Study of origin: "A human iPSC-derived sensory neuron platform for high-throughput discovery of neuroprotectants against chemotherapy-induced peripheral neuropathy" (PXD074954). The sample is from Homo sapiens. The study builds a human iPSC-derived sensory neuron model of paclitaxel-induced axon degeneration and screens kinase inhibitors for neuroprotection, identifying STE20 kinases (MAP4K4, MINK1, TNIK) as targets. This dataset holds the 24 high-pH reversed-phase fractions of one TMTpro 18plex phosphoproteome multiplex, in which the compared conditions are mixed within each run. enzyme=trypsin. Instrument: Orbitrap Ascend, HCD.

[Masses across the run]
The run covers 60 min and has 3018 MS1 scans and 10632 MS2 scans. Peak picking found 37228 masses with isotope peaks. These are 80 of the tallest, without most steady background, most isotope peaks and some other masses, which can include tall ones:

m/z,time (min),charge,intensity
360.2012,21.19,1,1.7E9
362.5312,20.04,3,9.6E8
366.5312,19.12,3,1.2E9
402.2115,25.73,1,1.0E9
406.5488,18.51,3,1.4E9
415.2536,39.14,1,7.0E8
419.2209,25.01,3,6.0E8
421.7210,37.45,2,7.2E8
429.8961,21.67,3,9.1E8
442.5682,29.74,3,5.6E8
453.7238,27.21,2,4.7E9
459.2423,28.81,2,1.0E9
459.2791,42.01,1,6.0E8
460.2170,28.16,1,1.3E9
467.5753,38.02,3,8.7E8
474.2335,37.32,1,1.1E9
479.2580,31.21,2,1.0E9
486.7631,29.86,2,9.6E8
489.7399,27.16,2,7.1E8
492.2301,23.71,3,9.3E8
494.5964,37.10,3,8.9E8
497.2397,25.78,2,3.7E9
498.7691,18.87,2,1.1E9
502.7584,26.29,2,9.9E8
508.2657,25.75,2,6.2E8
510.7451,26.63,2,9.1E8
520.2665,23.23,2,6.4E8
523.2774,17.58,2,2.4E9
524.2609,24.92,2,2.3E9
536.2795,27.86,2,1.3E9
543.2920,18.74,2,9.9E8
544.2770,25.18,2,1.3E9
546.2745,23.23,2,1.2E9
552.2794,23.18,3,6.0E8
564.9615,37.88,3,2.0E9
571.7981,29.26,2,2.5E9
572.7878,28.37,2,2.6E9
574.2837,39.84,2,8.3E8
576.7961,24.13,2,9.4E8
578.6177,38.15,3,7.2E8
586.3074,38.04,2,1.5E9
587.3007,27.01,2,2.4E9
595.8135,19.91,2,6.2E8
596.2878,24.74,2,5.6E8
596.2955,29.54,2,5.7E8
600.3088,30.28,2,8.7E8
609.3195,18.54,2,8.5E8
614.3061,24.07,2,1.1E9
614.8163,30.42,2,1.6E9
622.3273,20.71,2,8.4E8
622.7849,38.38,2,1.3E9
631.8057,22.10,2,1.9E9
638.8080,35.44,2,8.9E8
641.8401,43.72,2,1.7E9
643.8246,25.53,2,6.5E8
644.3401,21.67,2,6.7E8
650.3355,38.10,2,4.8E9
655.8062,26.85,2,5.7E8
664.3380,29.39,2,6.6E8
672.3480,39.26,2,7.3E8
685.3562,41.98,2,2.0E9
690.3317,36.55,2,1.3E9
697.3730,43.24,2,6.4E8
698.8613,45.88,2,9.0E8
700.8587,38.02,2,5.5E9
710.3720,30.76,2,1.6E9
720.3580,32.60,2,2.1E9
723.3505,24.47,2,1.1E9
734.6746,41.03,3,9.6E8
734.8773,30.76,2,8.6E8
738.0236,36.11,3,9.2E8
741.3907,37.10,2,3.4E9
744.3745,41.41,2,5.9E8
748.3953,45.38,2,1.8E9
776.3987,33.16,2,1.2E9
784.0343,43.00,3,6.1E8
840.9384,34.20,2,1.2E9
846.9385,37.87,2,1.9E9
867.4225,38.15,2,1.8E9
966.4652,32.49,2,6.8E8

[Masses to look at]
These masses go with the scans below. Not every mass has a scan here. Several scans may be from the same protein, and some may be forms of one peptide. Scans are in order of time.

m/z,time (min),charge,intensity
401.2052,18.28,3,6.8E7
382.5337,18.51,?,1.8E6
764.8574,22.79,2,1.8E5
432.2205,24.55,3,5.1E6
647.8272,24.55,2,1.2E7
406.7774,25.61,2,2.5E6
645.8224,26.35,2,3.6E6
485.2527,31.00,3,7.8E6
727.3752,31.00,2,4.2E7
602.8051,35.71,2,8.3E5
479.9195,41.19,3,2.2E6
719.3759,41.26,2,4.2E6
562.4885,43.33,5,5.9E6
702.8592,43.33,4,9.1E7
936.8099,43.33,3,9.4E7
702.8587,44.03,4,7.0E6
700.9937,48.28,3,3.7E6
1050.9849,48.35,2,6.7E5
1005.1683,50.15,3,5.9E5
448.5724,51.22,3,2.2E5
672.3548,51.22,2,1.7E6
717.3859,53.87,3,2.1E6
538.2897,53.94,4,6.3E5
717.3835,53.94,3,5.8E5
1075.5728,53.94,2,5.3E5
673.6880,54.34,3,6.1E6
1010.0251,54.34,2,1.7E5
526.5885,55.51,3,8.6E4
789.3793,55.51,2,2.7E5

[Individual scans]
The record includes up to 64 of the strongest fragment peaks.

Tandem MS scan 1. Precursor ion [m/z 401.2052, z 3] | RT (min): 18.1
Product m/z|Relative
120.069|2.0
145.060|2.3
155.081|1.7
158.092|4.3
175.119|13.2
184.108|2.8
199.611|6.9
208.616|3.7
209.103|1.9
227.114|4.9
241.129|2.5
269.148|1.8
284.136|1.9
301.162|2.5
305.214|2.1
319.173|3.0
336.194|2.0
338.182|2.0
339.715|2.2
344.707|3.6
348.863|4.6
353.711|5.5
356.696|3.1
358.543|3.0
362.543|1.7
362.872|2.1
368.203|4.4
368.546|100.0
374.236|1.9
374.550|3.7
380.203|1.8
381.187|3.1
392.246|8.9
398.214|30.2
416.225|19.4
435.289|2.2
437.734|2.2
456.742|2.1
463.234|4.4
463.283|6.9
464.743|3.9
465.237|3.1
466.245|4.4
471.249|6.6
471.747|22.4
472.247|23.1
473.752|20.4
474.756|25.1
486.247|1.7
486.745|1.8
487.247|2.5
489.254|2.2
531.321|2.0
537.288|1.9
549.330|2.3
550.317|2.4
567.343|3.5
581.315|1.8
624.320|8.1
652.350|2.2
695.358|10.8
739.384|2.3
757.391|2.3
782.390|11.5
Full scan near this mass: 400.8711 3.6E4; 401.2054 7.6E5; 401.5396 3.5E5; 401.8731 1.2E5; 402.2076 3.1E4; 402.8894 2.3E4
Sequence: (+304.21)-SAS(+79.97)RPGSR (confidence 70%); or (+304.21)-SASRPGS(+79.97)R (confidence 25%)
Source protein: Microtubule-actin cross-linking factor 1, isoforms 6/7 (MACF1, O94854)
Interpreted peaks, assuming the first:
145.060: internal GS
155.081: internal PG
158.092: y1-17
175.119: y1
199.611: y4-18^2
208.616: y4^2
301.162: y3-18
305.214: cleaved tag
319.173: y3
344.707: b4-98^2
356.696: y7-98^2
368.546: prec-98^3
392.246: b1
398.214: y4-18
416.225: y4
435.289: a2
463.283: b2

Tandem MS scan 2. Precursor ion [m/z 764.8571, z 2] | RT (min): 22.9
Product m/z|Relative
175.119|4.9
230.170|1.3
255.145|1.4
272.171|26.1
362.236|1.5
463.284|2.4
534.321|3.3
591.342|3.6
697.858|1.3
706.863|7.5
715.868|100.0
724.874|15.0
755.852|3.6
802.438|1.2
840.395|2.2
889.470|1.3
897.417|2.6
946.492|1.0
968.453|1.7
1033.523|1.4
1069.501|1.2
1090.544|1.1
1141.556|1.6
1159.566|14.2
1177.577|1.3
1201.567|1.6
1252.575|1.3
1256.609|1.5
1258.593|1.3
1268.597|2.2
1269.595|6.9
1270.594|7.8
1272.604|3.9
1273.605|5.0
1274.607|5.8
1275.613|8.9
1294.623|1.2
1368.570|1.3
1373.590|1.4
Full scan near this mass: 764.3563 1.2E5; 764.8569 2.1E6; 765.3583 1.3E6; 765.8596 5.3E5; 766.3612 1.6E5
Sequence: (+304.21)-GTAGPGGSGSGS(+79.97)PR (confidence 99%)
Source protein: Isoform 2 of Putative uncharacterized protein IRX2-DT (IRX2-DT, Q86SI9-2)
Interpreted peaks:
175.119: y1
255.145: y2-17
272.171: y2
362.236: b1
463.284: b2
534.321: b3
591.342: b4
715.868: prec-98^2
755.852: prec-18^2
802.438: b7
840.395: y10-98
889.470: b8
897.417: y11-98
946.492: b9
968.453: y12-98
1033.523: b10
1069.501: y13-98
1090.544: b11
1159.566: b12-98
1256.609: b13-98

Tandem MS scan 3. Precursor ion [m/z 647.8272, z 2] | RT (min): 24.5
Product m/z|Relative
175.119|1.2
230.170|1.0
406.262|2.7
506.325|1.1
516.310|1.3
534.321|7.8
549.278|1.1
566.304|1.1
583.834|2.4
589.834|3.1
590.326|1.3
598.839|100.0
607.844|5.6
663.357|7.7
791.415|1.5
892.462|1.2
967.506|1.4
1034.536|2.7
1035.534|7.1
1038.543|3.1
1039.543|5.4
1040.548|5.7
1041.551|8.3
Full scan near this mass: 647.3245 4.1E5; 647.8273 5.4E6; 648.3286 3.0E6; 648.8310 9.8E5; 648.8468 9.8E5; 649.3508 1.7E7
Sequence: (+304.21)-TQPPPAGS(+79.97)R (confidence 99%)
Source protein: Coiled-coil domain-containing protein 177 (CCDC177, Q9NQR7)
Interpreted peaks:
175.119: y1
406.262: b1
506.325: a2
516.310: b2-18
534.321: b2
566.304: y6-98
598.839: prec-98^2
663.357: y7-98
791.415: y8-98

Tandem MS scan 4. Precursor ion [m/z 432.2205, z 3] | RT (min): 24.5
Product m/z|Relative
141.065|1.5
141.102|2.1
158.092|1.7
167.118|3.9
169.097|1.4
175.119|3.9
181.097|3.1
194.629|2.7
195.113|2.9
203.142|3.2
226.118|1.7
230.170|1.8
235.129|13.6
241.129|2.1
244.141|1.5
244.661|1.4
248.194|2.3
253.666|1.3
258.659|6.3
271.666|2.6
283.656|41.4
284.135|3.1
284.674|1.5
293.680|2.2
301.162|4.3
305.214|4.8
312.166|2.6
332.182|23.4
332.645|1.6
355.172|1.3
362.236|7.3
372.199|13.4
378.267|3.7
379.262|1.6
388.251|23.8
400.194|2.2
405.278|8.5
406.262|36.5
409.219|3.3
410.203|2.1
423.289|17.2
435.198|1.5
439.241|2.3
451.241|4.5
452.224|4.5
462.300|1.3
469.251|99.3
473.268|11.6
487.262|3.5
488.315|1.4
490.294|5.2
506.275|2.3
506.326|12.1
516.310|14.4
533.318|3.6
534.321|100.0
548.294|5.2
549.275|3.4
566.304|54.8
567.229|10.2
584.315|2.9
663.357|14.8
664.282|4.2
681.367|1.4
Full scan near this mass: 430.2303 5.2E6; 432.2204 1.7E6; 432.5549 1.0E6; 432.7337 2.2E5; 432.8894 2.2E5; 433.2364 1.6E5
Same neutral mass as scan 3, in a different charge state and at about the same time. Shared peaks include that scan's b1, b2 and y1.
Sequence: (+304.21)-TQPPPAGS(+79.97)R (confidence 99%)
Source protein: Coiled-coil domain-containing protein 177 (CCDC177, Q9NQR7)
Interpreted peaks:
141.102: internal PA-28
158.092: y1-17
167.118: internal PP-28
169.097: internal PA
175.119: y1
195.113: internal PP
226.118: internal QP
235.129: y5-98^2
244.141: y2-98
283.656: y6-98^2
301.162: y3-98
305.214: cleaved tag
332.182: y7-98^2
332.645: y6^2
372.199: y4-98
378.267: a1
406.262: b1
469.251: y5-98
506.326: a2
516.310: b2-18
534.321: b2
566.304: y6-98
567.229: y5
663.357: y7-98
664.282: y6

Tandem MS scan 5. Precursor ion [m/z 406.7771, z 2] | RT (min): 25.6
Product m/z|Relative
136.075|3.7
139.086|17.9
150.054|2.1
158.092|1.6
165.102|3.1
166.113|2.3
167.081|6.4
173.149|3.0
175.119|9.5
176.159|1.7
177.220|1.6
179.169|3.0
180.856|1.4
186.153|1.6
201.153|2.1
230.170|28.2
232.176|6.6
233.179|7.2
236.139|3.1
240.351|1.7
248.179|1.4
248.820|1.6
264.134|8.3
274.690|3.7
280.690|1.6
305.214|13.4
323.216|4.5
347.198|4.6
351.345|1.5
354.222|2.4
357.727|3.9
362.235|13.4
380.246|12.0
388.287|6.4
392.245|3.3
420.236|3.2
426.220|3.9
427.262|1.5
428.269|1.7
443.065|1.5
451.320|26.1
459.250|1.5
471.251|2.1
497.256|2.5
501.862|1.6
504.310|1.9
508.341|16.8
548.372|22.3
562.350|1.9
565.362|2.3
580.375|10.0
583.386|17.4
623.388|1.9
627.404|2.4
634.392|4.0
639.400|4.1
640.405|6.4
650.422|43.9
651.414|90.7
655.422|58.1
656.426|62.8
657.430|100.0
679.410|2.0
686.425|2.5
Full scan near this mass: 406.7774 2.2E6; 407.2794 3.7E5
Sequence: unknown

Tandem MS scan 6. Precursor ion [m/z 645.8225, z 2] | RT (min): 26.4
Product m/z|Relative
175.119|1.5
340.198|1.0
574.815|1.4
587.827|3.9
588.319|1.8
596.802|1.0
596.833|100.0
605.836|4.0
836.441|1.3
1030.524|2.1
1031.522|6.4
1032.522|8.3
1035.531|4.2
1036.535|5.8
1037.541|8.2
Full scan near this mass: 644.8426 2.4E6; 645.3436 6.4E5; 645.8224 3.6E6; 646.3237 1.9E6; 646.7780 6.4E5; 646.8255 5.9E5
Sequence: (+304.21)-TQNTSLS(+79.97)R (confidence 80%)
Source protein: Acyl-CoA dehydrogenase family member 11 (ACAD11, Q709F0), if the peptide is right
Interpreted peaks:
175.119: y1
596.833: prec-98^2
836.441: b5

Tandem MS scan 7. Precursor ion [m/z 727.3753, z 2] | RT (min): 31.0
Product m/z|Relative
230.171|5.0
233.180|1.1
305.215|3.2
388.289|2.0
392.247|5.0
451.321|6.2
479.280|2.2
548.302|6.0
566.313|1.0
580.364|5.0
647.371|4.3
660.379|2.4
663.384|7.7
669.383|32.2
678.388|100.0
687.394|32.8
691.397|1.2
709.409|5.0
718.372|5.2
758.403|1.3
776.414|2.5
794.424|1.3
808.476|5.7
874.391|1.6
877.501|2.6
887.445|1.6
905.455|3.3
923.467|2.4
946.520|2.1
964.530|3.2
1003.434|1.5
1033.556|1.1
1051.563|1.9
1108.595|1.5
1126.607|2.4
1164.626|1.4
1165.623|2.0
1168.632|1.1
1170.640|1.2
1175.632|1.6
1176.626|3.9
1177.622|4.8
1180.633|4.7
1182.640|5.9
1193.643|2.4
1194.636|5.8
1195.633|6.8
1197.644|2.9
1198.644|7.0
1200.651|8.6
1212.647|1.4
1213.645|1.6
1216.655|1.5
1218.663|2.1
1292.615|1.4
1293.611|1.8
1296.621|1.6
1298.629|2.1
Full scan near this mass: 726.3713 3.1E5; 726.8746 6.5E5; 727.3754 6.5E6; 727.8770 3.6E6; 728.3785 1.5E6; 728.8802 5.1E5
Sequence: (+304.21)-SSS(+79.97)VEEK(+304.21) (confidence 98%)
Source protein: Serine/threonine-protein phosphatase 2A regulatory subunit B'' subunit alpha (PPP2R3A, Q06190) (or a close relative)
Interpreted peaks:
305.215: cleaved tag
392.247: b1
451.321: y1
479.280: b2
548.302: b3-98
580.364: y2
647.371: b4-98
678.388: prec-98^2
691.397: y3-18
709.409: y3
718.372: prec-18^2
776.414: b5-98
808.476: y4
874.391: b5
877.501: y5-98
905.455: b6-98
964.530: y6-98
1003.434: b6

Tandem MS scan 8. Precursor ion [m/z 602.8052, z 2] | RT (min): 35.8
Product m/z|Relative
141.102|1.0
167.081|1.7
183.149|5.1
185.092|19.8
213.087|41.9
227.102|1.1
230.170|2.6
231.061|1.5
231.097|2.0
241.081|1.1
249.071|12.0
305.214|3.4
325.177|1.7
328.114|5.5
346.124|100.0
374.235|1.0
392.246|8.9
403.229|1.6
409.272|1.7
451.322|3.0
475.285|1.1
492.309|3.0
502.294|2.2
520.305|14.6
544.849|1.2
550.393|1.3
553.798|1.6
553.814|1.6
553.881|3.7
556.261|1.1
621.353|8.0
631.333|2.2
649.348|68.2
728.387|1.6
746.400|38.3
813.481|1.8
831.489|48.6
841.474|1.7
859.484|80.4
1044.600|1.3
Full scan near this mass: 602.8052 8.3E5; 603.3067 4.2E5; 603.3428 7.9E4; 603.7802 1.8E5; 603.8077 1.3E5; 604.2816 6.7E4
Sequence: (+304.21)-SQEPIPDD (confidence 90%); or (+304.21)-SQEPLPDD (confidence 5%)
Source protein: Protein LYRIC (MTDH, Q86UE4) (or a close relative)
Interpreted peaks, assuming the first:
185.092: internal PD-28
213.087: internal PD
227.102: internal EP
231.061: y2-18
249.071: y2
305.214: cleaved tag
328.114: y3-18
346.124: y3
392.246: b1
492.309: a2
502.294: b2-18
520.305: b2
556.261: y5
621.353: a3
631.333: b3-18
649.348: b3
728.387: b4-18
746.400: b4
831.489: a5
841.474: b5-18
859.484: b5

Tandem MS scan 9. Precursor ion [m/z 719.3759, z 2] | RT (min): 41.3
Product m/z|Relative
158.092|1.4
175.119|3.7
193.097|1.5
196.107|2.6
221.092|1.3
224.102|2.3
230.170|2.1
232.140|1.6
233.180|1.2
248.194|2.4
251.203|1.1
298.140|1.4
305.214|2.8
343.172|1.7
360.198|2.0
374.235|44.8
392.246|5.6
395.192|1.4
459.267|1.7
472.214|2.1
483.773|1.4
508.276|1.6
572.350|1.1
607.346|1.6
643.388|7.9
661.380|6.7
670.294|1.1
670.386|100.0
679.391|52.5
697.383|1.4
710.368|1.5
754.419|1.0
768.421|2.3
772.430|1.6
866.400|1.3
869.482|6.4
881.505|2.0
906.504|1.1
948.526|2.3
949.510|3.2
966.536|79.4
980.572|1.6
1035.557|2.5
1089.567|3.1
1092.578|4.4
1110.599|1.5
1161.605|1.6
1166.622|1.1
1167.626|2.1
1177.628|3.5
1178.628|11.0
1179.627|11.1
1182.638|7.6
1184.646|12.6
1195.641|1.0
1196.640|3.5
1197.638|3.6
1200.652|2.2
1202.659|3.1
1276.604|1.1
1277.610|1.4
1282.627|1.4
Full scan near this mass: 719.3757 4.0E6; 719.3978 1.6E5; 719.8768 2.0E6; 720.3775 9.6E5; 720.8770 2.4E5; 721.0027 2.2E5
Sequence: (+304.21)-S(+79.97)PPEALVQGR (confidence 99%)
Source protein: LIM domain and actin-binding protein 1 (LIMA1, Q9UHB6)
Interpreted peaks:
158.092: y1-17
175.119: y1
232.140: y2
298.140: internal PEA
305.214: cleaved tag
343.172: y3-17
360.198: y3
395.192: internal PPEA
459.267: y4
472.214: b1
483.773: y9^2
508.276: internal PPEAL
572.350: y5
607.346: internal PPEALV
643.388: y6
670.386: prec-98^2
697.383: b4-98
710.368: prec-18^2
754.419: y7-18
768.421: b5-98
772.430: y7
866.400: b5
869.482: y8
881.505: b6-98
948.526: y9-18
949.510: y9-17
966.536: y9
980.572: b7-98

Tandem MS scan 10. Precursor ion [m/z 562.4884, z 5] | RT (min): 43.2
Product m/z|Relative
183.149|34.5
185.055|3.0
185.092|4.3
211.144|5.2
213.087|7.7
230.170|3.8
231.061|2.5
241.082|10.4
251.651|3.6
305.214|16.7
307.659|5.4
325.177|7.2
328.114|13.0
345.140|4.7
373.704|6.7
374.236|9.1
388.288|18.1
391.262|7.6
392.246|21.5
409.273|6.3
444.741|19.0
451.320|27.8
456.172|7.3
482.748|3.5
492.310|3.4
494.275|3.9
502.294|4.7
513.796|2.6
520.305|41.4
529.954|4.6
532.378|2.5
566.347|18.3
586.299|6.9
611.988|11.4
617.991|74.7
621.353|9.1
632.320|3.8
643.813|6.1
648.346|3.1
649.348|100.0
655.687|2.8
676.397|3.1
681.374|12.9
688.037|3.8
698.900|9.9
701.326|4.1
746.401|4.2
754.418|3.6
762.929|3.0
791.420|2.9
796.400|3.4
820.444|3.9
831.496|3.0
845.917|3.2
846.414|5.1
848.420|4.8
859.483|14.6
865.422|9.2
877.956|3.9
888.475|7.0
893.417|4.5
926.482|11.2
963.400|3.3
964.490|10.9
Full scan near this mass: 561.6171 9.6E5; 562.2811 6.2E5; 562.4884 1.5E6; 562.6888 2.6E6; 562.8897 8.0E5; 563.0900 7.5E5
Relative to scan 8, this peptide measures about 1603.81 Da heavier. Recurring here: scan 8's b1, b2, b3, b4 and b5.
Sequence: (+304.21)-SQEPIPDDQK(+304.21)VS(+79.97)DDDK(+304.21) (confidence 99%)
Source protein: Protein LYRIC (MTDH, Q86UE4)
Interpreted peaks:
183.149: internal PI-28
185.092: internal PD-28
211.144: internal PI
213.087: internal PD
231.061: internal DD
305.214: cleaved tag
328.114: internal PDD
392.246: b1
451.320: y1
456.172: internal PDDQ
482.748: y6-98^2
492.310: a2
502.294: b2-18
520.305: b2
532.378: internal K(+304.21)V
566.347: y2
621.353: a3
632.320: b3-17
649.348: b3
676.397: internal DQK(+304.21)
681.374: y3
698.900: y7-98^2
746.401: b4
762.929: y8-98^2
791.420: internal DDQK(+304.21)
796.400: y4
820.444: y9-98^2
859.483: b5
865.422: y5-98
877.956: y10-98^2
888.475: internal PDDQK(+304.21)
926.482: y11-98^2
963.400: y5
964.490: y6-98

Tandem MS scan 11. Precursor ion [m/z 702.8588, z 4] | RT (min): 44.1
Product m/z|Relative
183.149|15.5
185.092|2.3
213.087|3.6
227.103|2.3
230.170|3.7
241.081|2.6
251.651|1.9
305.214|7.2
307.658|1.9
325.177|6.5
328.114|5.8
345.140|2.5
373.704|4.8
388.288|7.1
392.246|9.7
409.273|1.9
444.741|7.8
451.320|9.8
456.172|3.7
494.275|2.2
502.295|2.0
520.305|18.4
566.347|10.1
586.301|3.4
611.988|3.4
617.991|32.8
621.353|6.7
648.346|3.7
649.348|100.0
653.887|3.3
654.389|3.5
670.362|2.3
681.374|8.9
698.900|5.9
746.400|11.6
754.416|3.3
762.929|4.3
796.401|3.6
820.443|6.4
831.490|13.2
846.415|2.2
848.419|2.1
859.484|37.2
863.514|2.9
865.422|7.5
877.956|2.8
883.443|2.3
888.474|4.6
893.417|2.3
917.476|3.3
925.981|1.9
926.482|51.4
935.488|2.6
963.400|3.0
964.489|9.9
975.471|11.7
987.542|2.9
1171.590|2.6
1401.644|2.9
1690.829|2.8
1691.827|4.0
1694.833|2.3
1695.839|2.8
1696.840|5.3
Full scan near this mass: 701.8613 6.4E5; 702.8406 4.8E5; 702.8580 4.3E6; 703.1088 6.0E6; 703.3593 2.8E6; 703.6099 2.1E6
Same neutral mass as scan 10, in a different charge state. The peaks in common include scan 10's b3, b4, b5, y1, y2, y3, y4 and y5.
Sequence: (+304.21)-SQEPIPDDQK(+304.21)VS(+79.97)DDDK(+304.21) (confidence 99%)
Source protein: Protein LYRIC (MTDH, Q86UE4)
Interpreted peaks:
185.092: internal PD-28
213.087: internal PD
227.103: internal EP
305.214: cleaved tag
328.114: internal PDD
392.246: b1
451.320: y1
456.172: internal PDDQ
502.295: b2-18
520.305: b2
566.347: y2
621.353: a3
649.348: b3
681.374: y3
698.900: y7-98^2
746.400: b4
762.929: y8-98^2
796.401: y4
820.443: y9-98^2
831.490: a5
859.484: b5
865.422: y5-98
877.956: y10-98^2
888.474: internal PDDQK(+304.21)
926.482: y11-98^2
963.400: y5
964.489: y6-98
975.471: y11^2
987.542: internal PDDQK(+304.21)V

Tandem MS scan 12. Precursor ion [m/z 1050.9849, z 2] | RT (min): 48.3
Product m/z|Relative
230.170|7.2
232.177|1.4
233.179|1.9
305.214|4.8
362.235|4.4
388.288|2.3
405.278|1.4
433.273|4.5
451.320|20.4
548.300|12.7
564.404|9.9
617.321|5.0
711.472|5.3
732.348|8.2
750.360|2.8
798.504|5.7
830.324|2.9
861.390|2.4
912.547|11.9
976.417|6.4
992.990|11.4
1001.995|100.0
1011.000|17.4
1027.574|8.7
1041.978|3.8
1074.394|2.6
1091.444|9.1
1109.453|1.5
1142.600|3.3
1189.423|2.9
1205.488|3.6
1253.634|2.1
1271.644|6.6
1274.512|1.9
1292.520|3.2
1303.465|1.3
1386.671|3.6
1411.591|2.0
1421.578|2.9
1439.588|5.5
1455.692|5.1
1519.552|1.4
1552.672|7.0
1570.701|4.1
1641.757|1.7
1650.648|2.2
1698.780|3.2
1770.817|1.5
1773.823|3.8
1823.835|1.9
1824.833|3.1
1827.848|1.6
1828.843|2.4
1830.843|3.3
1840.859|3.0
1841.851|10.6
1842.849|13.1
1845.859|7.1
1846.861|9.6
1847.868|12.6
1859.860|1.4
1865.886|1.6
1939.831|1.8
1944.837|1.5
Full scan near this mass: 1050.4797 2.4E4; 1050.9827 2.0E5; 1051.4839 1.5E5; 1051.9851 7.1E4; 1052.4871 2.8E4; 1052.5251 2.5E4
Sequence: (+304.21)-GADS(+79.97)DEDDNSFLK(+304.21) (confidence 99%)
Source protein: LIM domain and actin-binding protein 1 (LIMA1, Q9UHB6)
Interpreted peaks:
305.214: cleaved tag
362.235: b1
405.278: a2
433.273: b2
451.320: y1
548.300: b3
564.404: y2
617.321: b4-98
711.472: y3
732.348: b5-98
798.504: y4
830.324: b5
861.390: b6-98
912.547: y5
976.417: b7-98
1001.995: prec-98^2
1027.574: y6
1041.978: prec-18^2
1074.394: b7
1091.444: b8-98
1142.600: y7
1189.423: b8
1205.488: b9-98
1253.634: y8-18
1271.644: y8
1292.520: b10-98
1303.465: b9
1386.671: y9
1439.588: b11-98
1455.692: y10-98
1519.552: b11-18
1552.672: b12-98
1641.757: y12-98
1650.648: b12

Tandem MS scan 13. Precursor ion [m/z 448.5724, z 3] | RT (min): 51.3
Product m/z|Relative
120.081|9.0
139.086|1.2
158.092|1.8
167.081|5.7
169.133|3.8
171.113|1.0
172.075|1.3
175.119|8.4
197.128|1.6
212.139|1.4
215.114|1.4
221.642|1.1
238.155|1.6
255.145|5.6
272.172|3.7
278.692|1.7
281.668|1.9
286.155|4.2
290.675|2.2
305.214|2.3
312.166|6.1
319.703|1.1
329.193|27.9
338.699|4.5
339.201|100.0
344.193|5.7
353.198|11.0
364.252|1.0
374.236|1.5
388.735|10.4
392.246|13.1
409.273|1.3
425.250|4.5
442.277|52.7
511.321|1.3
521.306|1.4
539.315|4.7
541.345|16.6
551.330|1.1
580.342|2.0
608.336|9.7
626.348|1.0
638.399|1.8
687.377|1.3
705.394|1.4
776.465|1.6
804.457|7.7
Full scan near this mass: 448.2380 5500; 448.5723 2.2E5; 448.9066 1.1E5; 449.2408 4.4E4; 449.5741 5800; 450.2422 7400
Sequence: (+304.21)-SFS(+79.97)PVLGPR (confidence 99%)
Source protein: Palmitoyltransferase ZDHHC8 (ZDHHC8, Q9ULC8)
Interpreted peaks:
120.081: imm. F
158.092: y1-17
169.133: internal PV-28
171.113: internal LG
175.119: y1
197.128: internal PV
221.642: y4^2
255.145: y2-17
272.172: y2
305.214: cleaved tag
312.166: y3-17
319.703: y6^2
329.193: y3
364.252: a1
392.246: b1
425.250: y4-17
442.277: y4
511.321: a2
521.306: b2-18
539.315: b2
541.345: y5
608.336: b3-98
638.399: y6
705.394: b4-98
804.457: b5-98

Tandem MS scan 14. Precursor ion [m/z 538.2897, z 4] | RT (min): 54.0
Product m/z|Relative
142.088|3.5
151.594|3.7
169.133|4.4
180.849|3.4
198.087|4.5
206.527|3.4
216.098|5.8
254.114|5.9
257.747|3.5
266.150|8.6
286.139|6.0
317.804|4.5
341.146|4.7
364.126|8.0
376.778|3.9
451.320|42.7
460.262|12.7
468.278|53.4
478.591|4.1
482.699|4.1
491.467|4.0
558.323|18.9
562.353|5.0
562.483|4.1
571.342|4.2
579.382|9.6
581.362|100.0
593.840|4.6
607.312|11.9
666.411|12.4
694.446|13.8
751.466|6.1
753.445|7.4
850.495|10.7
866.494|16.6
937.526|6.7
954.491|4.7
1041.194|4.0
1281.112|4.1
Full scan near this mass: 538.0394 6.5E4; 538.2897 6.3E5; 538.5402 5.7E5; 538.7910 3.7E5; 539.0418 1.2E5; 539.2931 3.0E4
Sequence: (+304.21)-YLLGDAPVS(+79.97)PSSQK(+304.21) (confidence 99%)
Source protein: Telomeric repeat-binding factor 2-interacting protein 1 (TERF2IP, Q9NYB0)
Interpreted peaks:
198.087: internal SQ-18
216.098: internal SQ
286.139: internal LGD
341.146: internal GDAP
364.126: internal PVS(+79.97)
451.320: y1
460.262: y6-98^2
468.278: b1
558.323: y8-98^2
562.353: y2-17
579.382: y2
581.362: b2
593.840: y9-98^2
607.312: y8^2
666.411: y3
694.446: b3
751.466: b4
753.445: y4
850.495: y5
866.494: b5
937.526: b6

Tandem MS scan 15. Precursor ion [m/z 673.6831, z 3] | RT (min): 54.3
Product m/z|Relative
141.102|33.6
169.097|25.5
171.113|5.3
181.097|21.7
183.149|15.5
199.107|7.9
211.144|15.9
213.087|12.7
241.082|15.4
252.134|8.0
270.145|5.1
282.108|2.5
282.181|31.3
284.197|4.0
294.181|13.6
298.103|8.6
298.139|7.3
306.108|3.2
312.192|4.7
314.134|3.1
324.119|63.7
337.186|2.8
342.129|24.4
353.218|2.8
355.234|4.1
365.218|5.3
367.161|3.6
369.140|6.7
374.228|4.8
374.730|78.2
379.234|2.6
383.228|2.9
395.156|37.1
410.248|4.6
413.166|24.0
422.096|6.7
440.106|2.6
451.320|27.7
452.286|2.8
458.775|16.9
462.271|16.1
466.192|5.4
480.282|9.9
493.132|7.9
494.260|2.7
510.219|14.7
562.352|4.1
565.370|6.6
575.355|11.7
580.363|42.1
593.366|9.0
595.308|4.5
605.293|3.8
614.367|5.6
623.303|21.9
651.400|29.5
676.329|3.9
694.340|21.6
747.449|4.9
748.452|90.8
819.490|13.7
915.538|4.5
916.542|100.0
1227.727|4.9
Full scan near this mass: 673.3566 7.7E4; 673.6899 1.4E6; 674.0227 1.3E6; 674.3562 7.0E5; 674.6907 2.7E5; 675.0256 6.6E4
Sequence: (+42.01)-S(+79.97)ETAPLAPTIPAPAEK(+304.21) (confidence 95%)
Source protein: Histone H1.3 (H1-3, P16402)
Interpreted peaks:
141.102: internal AP-28
169.097: internal AP
171.113: internal PT-28
181.097: internal PT-18
183.149: internal PL-28
199.107: internal PT
211.144: internal PL
241.082: b2-98
252.134: internal TAP-18
270.145: internal TAP
282.181: internal APL
294.181: internal PTI-18
298.139: internal PAE
312.192: internal PTI
337.186: internal PAPA
342.129: b3-98
353.218: internal APLA
374.730: y4^2
379.234: internal PLAP
383.228: internal TAPL
410.248: y5^2
413.166: b4-98
422.096: b3-18
440.106: b3
451.320: y1
458.775: y6^2
480.282: internal PLAPT
493.132: b4-18
510.219: b5-98
562.352: y2-18
580.363: y2
593.366: internal PLAPTI
614.367: y9^2
623.303: b6-98
651.400: y3
694.340: b7-98
748.452: y4
819.490: y5
916.542: y6
1227.727: y9

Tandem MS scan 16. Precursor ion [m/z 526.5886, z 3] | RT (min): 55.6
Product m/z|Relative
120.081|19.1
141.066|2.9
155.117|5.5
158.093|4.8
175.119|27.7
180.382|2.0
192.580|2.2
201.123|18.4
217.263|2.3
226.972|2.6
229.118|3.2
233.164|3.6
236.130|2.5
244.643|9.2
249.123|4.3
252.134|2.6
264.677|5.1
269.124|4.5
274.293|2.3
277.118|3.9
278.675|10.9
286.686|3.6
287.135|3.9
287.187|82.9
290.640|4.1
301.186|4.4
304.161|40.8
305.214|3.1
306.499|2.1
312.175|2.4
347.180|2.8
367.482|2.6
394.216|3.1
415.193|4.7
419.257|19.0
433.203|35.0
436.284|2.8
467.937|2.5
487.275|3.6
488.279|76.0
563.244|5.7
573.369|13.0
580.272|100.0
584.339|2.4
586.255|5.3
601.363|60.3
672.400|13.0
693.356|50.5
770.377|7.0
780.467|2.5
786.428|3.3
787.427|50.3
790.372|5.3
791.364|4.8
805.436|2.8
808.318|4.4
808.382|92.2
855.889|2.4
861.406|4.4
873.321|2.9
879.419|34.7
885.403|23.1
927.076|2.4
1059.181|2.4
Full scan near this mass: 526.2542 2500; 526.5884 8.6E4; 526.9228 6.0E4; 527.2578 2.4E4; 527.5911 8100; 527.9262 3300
Sequence: (+304.21)-NS(+79.97)LADIFEER (confidence 99%)
Source protein: Microtubule-actin cross-linking factor 1, isoforms 6/7 (MACF1, O94854)
Interpreted peaks:
120.081: imm. F
158.093: y1-17
175.119: y1
201.123: internal DI-28
229.118: internal DI
249.123: internal FE-28
277.118: internal FE
287.135: y2-17
290.640: y4^2
304.161: y2
305.214: cleaved tag
347.180: y5^2
415.193: y3-18
419.257: b1
433.203: y3
488.279: b2-98
563.244: y4-17
580.272: y4
586.255: b2
601.363: b3-98
672.400: b4-98
693.356: y5
770.377: b4
787.427: b5-98
790.372: y6-18
791.364: y6-17
808.382: y6
861.406: y7-18
879.419: y7
885.403: b5

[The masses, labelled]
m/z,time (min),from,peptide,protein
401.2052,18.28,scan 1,(+304.21)-SAS(+79.97)RPGSR (site uncertain),MACF1
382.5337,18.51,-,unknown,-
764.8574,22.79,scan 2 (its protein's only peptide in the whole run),(+304.21)-GTAGPGGSGSGS(+79.97)PR,IRX2-DT (rests on one peptide)
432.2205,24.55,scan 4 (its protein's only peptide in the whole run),(+304.21)-TQPPPAGS(+79.97)R,CCDC177 (rests on one peptide)
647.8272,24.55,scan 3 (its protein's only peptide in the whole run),(+304.21)-TQPPPAGS(+79.97)R,CCDC177 (rests on one peptide)
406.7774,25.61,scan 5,unknown,-
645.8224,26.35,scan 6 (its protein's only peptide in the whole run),(+304.21)-TQNTSLS(+79.97)R (uncertain),"ACAD11, if the peptide is right (rests on one peptide)"
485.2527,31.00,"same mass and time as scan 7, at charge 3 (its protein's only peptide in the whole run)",(+304.21)-SSS(+79.97)VEEK(+304.21),PPP2R3A (or a close relative) (rests on one peptide)
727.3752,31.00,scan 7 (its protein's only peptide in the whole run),(+304.21)-SSS(+79.97)VEEK(+304.21),PPP2R3A (or a close relative) (rests on one peptide)
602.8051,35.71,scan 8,(+304.21)-SQEPIPDD,MTDH (or a close relative)
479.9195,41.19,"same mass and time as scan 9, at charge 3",(+304.21)-S(+79.97)PPEALVQGR,LIMA1
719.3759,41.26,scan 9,(+304.21)-S(+79.97)PPEALVQGR,LIMA1
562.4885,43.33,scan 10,(+304.21)-SQEPIPDDQK(+304.21)VS(+79.97)DDDK(+304.21),MTDH
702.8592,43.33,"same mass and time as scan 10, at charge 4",(+304.21)-SQEPIPDDQK(+304.21)VS(+79.97)DDDK(+304.21),MTDH
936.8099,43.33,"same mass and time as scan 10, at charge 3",(+304.21)-SQEPIPDDQK(+304.21)VS(+79.97)DDDK(+304.21),MTDH
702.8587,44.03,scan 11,(+304.21)-SQEPIPDDQK(+304.21)VS(+79.97)DDDK(+304.21),MTDH
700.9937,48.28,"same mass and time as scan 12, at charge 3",(+304.21)-GADS(+79.97)DEDDNSFLK(+304.21),LIMA1
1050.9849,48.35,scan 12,(+304.21)-GADS(+79.97)DEDDNSFLK(+304.21),LIMA1
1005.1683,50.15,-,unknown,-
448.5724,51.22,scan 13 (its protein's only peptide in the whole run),(+304.21)-SFS(+79.97)PVLGPR,ZDHHC8 (rests on one peptide)
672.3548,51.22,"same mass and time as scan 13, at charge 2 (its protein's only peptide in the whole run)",(+304.21)-SFS(+79.97)PVLGPR,ZDHHC8 (rests on one peptide)
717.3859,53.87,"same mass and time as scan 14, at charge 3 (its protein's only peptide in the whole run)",(+304.21)-YLLGDAPVS(+79.97)PSSQK(+304.21),TERF2IP (rests on one peptide)
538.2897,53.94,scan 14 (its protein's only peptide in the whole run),(+304.21)-YLLGDAPVS(+79.97)PSSQK(+304.21),TERF2IP (rests on one peptide)
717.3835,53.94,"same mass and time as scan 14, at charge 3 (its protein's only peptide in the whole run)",(+304.21)-YLLGDAPVS(+79.97)PSSQK(+304.21),TERF2IP (rests on one peptide)
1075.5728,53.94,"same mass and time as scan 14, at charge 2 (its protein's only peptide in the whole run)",(+304.21)-YLLGDAPVS(+79.97)PSSQK(+304.21),TERF2IP (rests on one peptide)
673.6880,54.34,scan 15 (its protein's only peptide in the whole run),(+42.01)-S(+79.97)ETAPLAPTIPAPAEK(+304.21),H1-3 (rests on one peptide)
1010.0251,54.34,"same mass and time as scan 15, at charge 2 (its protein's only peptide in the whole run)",(+42.01)-S(+79.97)ETAPLAPTIPAPAEK(+304.21),H1-3 (rests on one peptide)
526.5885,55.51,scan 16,(+304.21)-NS(+79.97)LADIFEER,MACF1
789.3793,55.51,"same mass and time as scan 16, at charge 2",(+304.21)-NS(+79.97)LADIFEER,MACF1

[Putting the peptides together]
- Scans 1 and 16: 2 peptides of Microtubule-actin cross-linking factor 1, isoforms 6/7 (MACF1, O94854). These scans cover residues 355-364 and 3435-3442 of its 3515 residues.
- Scans 8, 10 and 11: 2 peptides of Protein LYRIC (MTDH, Q86UE4). These scans cover residues 415-430 of its 582 residues. 1 of the peptides could also come from a close relative.
- Scans 9 and 12: 2 peptides of LIM domain and actin-binding protein 1 (LIMA1, Q9UHB6). These scans cover residues 132-141 and 683-695 of its 759 residues.